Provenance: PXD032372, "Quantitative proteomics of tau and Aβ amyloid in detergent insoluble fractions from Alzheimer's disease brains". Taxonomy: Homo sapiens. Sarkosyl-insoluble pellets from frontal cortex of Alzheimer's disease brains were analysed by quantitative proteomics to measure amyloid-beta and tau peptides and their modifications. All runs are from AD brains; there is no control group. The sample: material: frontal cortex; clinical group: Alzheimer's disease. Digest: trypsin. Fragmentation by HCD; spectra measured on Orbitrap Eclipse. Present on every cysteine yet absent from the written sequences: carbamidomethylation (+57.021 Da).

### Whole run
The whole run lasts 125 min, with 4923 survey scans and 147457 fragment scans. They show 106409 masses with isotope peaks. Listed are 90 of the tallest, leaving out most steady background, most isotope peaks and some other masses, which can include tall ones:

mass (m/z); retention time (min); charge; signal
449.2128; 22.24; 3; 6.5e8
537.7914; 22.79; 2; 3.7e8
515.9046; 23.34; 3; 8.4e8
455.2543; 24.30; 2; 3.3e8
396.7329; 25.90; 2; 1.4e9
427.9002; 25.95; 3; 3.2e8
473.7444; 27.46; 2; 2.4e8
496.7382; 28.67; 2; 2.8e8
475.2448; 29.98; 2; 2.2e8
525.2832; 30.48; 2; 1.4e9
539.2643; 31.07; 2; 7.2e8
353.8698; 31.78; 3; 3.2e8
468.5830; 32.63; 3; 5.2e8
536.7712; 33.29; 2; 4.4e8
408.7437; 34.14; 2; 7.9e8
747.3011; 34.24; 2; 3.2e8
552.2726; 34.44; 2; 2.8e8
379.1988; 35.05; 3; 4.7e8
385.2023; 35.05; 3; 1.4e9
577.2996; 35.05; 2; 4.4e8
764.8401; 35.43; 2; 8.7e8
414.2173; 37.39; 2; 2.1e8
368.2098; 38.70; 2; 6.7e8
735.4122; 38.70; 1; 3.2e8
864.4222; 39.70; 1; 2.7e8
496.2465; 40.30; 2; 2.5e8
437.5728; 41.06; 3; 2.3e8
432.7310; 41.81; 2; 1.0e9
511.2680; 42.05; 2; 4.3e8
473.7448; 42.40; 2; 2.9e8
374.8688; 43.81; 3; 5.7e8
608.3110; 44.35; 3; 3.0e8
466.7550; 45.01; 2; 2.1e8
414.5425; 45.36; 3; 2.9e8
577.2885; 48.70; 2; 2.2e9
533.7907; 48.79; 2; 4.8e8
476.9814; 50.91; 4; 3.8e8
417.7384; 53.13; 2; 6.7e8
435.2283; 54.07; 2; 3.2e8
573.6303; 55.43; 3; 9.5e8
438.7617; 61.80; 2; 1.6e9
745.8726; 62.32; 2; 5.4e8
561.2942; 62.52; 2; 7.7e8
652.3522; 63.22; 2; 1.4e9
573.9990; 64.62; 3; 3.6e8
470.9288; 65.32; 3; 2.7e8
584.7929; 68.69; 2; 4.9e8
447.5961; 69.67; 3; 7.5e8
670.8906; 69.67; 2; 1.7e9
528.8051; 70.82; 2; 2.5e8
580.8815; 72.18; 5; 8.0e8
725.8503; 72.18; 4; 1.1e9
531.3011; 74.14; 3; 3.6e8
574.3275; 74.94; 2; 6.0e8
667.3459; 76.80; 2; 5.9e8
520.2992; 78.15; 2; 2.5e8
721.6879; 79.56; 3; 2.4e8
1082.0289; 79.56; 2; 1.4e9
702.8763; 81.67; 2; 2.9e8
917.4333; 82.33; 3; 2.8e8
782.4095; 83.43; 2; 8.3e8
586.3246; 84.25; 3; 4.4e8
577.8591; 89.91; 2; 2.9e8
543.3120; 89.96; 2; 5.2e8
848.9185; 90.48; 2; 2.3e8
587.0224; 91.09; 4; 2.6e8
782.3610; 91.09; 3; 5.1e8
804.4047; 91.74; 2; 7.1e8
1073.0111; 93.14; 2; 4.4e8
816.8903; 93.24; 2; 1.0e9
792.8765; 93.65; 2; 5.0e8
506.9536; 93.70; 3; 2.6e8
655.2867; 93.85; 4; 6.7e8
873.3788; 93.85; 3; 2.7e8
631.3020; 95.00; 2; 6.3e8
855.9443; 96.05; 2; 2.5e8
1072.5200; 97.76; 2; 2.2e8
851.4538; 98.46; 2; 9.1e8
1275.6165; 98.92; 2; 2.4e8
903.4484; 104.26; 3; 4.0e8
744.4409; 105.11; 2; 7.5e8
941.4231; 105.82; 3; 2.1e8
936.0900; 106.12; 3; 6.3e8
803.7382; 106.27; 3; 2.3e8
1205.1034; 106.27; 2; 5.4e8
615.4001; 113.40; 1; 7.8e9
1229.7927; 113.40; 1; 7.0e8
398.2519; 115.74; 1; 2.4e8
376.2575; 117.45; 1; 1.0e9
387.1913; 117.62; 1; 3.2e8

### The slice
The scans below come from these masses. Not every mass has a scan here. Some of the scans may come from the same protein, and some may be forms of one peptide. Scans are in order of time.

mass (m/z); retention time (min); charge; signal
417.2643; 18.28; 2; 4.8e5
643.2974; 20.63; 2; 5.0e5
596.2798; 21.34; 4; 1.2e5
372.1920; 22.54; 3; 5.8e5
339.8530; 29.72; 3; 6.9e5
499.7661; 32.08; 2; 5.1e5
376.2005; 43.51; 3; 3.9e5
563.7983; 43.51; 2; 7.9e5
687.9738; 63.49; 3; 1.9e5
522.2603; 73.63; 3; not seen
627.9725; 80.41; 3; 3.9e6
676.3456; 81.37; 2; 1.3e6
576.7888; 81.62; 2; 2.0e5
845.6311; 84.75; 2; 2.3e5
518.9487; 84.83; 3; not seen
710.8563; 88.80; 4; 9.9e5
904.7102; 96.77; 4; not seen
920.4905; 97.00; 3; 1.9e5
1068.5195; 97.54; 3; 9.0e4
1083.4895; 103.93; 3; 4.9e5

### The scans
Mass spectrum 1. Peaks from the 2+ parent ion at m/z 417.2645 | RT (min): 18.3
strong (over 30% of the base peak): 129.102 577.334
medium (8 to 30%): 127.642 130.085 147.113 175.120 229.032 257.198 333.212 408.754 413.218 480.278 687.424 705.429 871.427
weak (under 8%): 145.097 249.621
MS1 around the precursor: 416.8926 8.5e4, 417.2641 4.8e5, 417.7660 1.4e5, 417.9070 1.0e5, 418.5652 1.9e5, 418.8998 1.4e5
Putative peptide: KKPFSVK [very high]
From: Guanine nucleotide-binding protein-like 1 (GNL1, P36915)
Fragment annotation: y1-H2O 129.102, y1-NH3 130.085, y1 147.113, b2 257.198, y3 333.212, p-NH3^2 408.754, y4 480.278, y5 577.334, b6 687.424, y6 705.429

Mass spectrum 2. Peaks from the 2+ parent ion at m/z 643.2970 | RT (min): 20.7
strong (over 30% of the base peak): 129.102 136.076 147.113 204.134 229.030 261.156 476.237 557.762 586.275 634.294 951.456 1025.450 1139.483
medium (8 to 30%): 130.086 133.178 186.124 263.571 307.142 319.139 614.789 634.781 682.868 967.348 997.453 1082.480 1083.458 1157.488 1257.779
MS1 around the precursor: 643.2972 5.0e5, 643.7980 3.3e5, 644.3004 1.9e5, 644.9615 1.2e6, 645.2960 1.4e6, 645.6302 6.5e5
Putative peptide: KLYVCEECGK [low]
From: Zinc finger protein 433 (ZNF433, Q8N7K0), if the peptide is right
Fragment annotation: y1-H2O 129.102, y1-NH3 130.086, imm. Y 136.076, y1 147.113, y2-H2O 186.124, y2 204.134, p-H2O^2 634.294, p-NH3^2 634.781, b8 1082.480, b9 1139.483, y9 1157.488

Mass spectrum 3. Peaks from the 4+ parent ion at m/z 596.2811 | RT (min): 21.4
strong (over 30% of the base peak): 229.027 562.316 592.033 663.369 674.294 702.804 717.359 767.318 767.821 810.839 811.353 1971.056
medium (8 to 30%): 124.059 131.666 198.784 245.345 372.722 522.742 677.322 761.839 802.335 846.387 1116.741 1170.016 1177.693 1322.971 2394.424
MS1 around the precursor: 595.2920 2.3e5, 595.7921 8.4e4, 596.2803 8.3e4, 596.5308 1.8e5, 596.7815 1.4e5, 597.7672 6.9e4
Putative peptide: ERREEQTDTSDGESVTHHIR [high]
From: Guanine nucleotide-binding protein-like 1 (GNL1, P36915)
Fragment annotation: y6-H2O^2 372.722, b8^2 522.742, y4 562.316, p-NH3^4 592.033, y5 663.369, b11^2 674.294, b12^2 702.804, b13^2 767.318, b13^2 iso1 767.821, b14-NH3^2 802.335, b14^2 810.839

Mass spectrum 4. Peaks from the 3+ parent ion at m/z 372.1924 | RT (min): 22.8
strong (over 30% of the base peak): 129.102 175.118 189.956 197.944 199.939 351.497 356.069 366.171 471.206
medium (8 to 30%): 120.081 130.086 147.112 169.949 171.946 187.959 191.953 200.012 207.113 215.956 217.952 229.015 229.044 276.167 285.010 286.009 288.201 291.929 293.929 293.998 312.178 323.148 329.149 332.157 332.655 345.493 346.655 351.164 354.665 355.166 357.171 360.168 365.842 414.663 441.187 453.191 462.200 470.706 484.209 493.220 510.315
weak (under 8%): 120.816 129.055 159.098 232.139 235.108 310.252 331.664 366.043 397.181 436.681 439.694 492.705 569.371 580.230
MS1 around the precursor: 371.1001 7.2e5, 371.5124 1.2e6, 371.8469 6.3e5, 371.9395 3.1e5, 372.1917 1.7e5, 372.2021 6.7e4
Putative peptide: not identified

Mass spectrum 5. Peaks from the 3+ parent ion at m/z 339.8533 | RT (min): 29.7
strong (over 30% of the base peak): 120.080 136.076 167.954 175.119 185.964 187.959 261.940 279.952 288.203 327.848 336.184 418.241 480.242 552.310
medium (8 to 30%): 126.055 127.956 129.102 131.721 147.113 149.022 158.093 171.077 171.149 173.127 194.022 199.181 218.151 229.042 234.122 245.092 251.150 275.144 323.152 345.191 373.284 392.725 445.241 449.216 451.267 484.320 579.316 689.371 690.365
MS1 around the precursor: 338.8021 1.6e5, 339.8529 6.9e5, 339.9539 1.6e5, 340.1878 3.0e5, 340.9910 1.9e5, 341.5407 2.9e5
Putative peptide: QSLHTYLR [very high]
From: Nucleolar protein 56 (NOP56, O00567)
Fragment annotation: imm. Y 136.076, y1-NH3 158.093, y1 175.119, b5-H2O^2 275.144, y2 288.203, y5-H2O^2 336.184, y5^2 345.191, y6-H2O^2 392.725, y7^2 445.241, b4-NH3 449.216, y3 451.267, y4 552.310, y5 689.371

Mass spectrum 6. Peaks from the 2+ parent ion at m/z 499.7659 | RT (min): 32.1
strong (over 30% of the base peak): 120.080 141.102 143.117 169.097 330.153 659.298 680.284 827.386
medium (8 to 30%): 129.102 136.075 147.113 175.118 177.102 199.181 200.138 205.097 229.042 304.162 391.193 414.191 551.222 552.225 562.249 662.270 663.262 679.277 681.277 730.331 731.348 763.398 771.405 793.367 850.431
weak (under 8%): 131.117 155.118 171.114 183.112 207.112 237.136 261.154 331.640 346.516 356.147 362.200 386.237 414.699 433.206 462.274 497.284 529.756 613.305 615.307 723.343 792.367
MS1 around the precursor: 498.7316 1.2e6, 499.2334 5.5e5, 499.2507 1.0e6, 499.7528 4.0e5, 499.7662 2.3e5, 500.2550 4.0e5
Putative peptide: NIGVDNPAAK [low]
From: T-complex protein 1 subunit beta (CCT2, P78371), if the peptide is right
Fragment annotation: y1-H2O 129.102, y1 147.113, a2 200.138, y4 386.237, b6 613.305, y6 615.307, y8 771.405
Looks chimeric with: GIPAPEEER [z=2] - b2 171.114, y1 175.118, y2 304.162, y3 433.206, y4 562.249, y5 659.298, y6 730.331, y7 827.386

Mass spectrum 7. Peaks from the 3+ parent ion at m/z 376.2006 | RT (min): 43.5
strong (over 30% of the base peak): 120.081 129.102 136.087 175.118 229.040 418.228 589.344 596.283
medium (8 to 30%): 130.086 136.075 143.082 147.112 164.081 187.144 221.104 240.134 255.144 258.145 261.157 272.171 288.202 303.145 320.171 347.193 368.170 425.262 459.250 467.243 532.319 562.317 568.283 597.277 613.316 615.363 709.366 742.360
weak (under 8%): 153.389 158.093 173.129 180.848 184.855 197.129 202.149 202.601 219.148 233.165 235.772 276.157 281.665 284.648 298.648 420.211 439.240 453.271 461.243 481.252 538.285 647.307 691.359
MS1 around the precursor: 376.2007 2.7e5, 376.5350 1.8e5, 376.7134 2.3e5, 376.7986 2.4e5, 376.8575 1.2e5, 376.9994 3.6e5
Putative peptide: YRFEIAAEK [very high]
From: Phytanoyl-CoA hydroxylase-interacting protein-like (PHYHIPL, Q96FC7)
Fragment annotation: imm. F 120.081, y1-H2O 129.102, y1-NH3 130.086, imm. Y 136.075, y1 147.112, y2-H2O 258.145, y2 276.157, b4^2 298.648, b2-NH3 303.145, b2 320.171, y3 347.193, y4 418.228, a3 439.240, int. FEIA 461.243, b3 467.243, b4 596.283, b5-H2O 691.359, b5 709.366

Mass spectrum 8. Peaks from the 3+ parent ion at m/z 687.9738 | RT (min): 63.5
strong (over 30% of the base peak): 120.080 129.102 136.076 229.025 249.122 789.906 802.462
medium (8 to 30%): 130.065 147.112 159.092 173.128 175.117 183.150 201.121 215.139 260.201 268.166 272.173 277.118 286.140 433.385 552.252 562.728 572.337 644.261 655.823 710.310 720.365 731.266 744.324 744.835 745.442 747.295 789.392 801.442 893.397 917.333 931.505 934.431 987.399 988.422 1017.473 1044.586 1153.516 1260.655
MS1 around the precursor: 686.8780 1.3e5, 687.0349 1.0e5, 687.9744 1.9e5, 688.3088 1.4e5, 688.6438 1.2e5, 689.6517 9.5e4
Putative peptide: FEGQITVYHYDGGPCYR [high]
From: Adenylyltransferase and sulfurtransferase MOCS3 (MOCS3, O95396)
Fragment annotation: imm. F 120.080, imm. Y 136.076, y1 175.117, a2 249.122, b2 277.118, y9^2 562.728, y10^2 644.261, y12^2 744.324, y15^2 893.397, y8 987.399

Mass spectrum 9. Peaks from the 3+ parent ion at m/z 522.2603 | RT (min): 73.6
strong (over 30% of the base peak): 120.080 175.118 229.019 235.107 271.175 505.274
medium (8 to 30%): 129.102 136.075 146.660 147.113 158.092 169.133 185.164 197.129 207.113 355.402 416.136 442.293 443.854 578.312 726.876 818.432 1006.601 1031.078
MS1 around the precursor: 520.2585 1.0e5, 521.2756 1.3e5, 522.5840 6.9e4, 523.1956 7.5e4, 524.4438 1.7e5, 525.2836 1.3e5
Putative peptide: not identified

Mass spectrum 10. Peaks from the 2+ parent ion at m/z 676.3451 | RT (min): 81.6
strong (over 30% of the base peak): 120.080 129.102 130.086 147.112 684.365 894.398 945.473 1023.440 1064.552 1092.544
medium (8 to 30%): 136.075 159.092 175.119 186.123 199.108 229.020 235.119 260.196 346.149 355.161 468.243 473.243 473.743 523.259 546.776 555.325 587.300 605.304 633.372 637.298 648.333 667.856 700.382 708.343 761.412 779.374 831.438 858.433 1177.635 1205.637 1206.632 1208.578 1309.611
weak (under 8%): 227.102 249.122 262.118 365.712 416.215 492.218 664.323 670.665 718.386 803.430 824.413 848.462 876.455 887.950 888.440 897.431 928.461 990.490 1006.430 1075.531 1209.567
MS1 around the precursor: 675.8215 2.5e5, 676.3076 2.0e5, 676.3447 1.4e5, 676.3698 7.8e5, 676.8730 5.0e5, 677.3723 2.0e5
Putative peptide: no reliable match

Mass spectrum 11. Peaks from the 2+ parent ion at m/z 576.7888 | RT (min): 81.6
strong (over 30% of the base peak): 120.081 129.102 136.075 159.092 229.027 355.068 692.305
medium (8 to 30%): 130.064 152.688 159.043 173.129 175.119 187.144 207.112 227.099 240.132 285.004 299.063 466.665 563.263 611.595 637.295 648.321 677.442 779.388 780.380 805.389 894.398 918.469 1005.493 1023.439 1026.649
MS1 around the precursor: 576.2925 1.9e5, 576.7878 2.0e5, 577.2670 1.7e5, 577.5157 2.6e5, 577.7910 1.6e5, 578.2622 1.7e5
Putative peptide: FSILEICDR [very high]
From: Transducin-like enhancer protein 2 (TLE2, Q04725)
Fragment annotation: imm. F 120.081, y1 175.119, a2 207.112, y4 563.263, y5 692.305, y6 805.389, y7 918.469, y8 1005.493

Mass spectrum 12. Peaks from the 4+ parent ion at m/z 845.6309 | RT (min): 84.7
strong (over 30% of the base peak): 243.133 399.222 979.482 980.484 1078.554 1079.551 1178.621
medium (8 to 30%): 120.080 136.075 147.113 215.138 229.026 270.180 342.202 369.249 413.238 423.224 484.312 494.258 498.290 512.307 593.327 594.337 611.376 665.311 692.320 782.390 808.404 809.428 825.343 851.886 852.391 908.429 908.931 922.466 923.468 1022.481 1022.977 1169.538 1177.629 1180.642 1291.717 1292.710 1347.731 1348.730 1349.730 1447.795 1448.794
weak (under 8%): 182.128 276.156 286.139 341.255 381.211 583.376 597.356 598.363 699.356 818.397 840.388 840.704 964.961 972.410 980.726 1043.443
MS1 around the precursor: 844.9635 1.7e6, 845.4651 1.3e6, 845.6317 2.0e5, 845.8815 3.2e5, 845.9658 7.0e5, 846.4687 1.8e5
Putative peptide: RLDCAACGERPTVTDLLDYEAFCGSSATDK via the M+1 peak [high]
From: Adenylyltransferase and sulfurtransferase MOCS3 (MOCS3, O95396)
Fragment annotation: imm. F 120.080, imm. Y 136.075, y1 147.113, y7 665.311, y8 825.343, b15^2 851.886, b15^2 iso1 852.391, b16^2 908.429, b16^2 iso1 908.931, b17^2 964.961, y9 972.410, b18^2 1022.481, b18^2 iso1 1022.977, y10 1043.443

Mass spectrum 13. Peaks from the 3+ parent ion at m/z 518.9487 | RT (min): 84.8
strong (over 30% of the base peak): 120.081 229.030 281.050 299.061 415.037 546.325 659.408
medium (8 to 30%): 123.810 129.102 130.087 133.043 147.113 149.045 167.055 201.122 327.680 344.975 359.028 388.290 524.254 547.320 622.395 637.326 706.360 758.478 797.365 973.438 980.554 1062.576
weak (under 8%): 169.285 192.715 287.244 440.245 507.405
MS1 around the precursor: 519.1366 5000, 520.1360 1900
Putative peptide: SLHDALCVLAQTVK [very high]
From: T-complex protein 1 subunit beta (CCT2, P78371)
Fragment annotation: y1-H2O 129.102, y1-NH3 130.087, imm. C(cam) 133.043, y1 147.113, b2 201.122, b5 524.254, y5 546.325, b6 637.326, y6 659.408, y7 758.478, b7 797.365

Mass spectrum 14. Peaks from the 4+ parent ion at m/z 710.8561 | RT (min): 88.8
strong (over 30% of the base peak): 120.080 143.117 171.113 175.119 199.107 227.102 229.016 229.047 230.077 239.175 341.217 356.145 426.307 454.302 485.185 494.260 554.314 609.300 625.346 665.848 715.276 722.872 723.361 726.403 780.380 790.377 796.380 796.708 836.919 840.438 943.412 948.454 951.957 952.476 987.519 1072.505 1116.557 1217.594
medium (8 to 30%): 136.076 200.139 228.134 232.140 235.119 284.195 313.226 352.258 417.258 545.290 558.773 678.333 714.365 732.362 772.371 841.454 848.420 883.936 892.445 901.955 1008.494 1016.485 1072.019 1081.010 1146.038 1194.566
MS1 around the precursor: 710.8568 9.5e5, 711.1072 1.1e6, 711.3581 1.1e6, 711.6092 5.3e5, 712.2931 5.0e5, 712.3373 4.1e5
Putative peptide: GLLGLPEEETELDNLTEFNTAHNKR [very high]
From: Nuclear inhibitor of protein phosphatase 1 (PPP1R8, Q12972)
Fragment annotation: imm. F 120.080, a2 143.117, b2 171.113, y1 175.119, int. PE-CO 199.107, int. NL-CO 200.139, int. PE 227.102, int. NL 228.134, int. DN 230.077, b3 284.195, b4 341.217, int. PEE 356.145, y3 417.258, a5 426.307, b5 454.302, int. PEEE 485.185, y8^2 494.260, y4 554.314, y9^2 558.773, y10^2 609.300, y5 625.346, y11^2 665.848, y12-NH3^2 714.365, int. PEEETE 715.276, y12^2 722.872, y6 726.403, y13^2 780.380, y20^3 796.380, y20^3 iso1 796.708, y14^2 836.919, y7 840.438, y15-H2O^2 892.445, y16^2 951.957, y8 987.519, y17^2 1016.485, y18-H2O^2 1072.019, y18-NH3^2 1072.505, y18^2 1081.010, y9 1116.557, y10 1217.594

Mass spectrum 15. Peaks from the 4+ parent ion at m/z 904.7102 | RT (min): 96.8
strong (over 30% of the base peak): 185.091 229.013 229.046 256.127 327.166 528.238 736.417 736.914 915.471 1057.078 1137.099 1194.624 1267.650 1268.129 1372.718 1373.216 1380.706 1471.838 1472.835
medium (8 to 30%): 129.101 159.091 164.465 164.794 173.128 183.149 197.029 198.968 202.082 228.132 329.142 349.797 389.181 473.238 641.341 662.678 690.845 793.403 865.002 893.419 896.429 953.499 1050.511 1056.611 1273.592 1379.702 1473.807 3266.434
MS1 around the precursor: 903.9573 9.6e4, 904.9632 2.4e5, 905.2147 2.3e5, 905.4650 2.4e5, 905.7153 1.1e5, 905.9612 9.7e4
Putative peptide: [Acetyl]-AAAANSGSSLPLFDCPTWAGKPPPGLHLDVVKGDK [low]
From: Nuclear inhibitor of protein phosphatase 1 (PPP1R8, Q12972), if the peptide is right
Fragment annotation: y1-H2O 129.101, imm. W 159.091, b2 185.091, a3 228.132, b3 256.127, b4 327.166, int. PLFD 473.238, b6 528.238, int. PTWAGK 641.341, y14^2 736.417, y14^2 iso1 736.914, y25^3 915.471, y23^2 1267.650, y25^2 1372.718, y25^2 iso1 1373.216, y14 1471.838, y14 iso1 1472.835

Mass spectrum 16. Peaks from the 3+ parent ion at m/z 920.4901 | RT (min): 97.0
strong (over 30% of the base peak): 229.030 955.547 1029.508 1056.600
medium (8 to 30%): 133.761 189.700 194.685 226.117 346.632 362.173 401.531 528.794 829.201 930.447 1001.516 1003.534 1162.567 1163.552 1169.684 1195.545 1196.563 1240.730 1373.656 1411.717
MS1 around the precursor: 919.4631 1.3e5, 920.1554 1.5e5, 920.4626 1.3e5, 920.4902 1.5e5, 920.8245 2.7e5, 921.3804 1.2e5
Putative peptide: RLNSAVECVPYTQALTPATALDLVR via the M+1 peak [high]
From: Adenylyltransferase and sulfurtransferase MOCS3 (MOCS3, O95396)
Fragment annotation: b8 930.447, y9 955.547, a9 1001.516, b9 1029.508, y10 1056.600, y11 1169.684, y12 1240.730, b12-NH3 1373.656

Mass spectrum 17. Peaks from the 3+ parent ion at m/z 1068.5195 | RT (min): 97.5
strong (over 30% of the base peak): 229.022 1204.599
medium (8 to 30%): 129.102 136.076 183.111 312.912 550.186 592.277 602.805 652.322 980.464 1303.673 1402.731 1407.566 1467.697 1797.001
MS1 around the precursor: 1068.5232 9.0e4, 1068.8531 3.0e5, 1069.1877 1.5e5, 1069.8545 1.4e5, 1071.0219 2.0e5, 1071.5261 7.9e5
Putative peptide: INSNYEFCDTYPAIIVVPTSVKDDDLSK [low]
From: Phosphatidylinositol-3-phosphate phosphatase MTMR1 (MTMR1, Q13613), if the peptide is right
Fragment annotation: y1-H2O 129.102, imm. Y 136.076, b5 592.277, y11^2 602.805, y11 1204.599, y12 1303.673, y13 1402.731, b11 1407.566, y17 1797.001

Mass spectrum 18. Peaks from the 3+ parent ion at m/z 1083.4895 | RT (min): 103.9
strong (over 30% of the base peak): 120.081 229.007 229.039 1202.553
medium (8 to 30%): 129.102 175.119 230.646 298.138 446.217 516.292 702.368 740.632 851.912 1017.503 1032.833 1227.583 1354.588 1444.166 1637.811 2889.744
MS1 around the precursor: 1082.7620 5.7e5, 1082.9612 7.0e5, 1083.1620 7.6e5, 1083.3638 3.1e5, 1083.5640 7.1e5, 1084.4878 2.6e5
Putative peptide: no confident match

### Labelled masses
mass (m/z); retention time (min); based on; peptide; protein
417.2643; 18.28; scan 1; KKPFSVK; GNL1
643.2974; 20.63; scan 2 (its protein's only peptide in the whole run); KLYVCEECGK (uncertain); ZNF433, if the peptide is right (rests on one peptide)
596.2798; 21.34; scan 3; ERREEQTDTSDGESVTHHIR; GNL1
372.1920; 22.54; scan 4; unknown; -
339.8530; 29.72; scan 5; QSLHTYLR; NOP56
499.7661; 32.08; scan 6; NIGVDNPAAK (uncertain); CCT2, if the peptide is right
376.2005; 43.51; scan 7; YRFEIAAEK; PHYHIPL
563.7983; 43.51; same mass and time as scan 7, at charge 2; YRFEIAAEK; PHYHIPL
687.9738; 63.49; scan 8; FEGQITVYHYDGGPCYR; MOCS3
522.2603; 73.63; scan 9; unknown; -
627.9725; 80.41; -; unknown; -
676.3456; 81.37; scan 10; unknown; -
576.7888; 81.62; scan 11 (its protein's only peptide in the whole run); FSILEICDR; TLE2 (rests on one peptide)
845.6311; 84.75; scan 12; RLDCAACGERPTVTDLLDYEAFCGSSATDK via the M+1 peak; MOCS3
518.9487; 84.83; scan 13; SLHDALCVLAQTVK; CCT2
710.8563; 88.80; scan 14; GLLGLPEEETELDNLTEFNTAHNKR; PPP1R8
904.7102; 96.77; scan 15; [Acetyl]-AAAANSGSSLPLFDCPTWAGKPPPGLHLDVVKGDK (uncertain); PPP1R8, if the peptide is right
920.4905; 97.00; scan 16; RLNSAVECVPYTQALTPATALDLVR via the M+1 peak; MOCS3
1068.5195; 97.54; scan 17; INSNYEFCDTYPAIIVVPTSVKDDDLSK (uncertain); MTMR1, if the peptide is right
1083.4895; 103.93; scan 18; unknown; -

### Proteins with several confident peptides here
- Scans 1 and 3: 2 peptides of Guanine nucleotide-binding protein-like 1 (GNL1, P36915). These scans cover residues 4-10 and 42-61 of its 607 residues.
- Scans 8, 12 and 16: 3 peptides of Adenylyltransferase and sulfurtransferase MOCS3 (MOCS3, O95396). These scans cover residues 147-171, 208-224 and 294-323 of its 460 residues.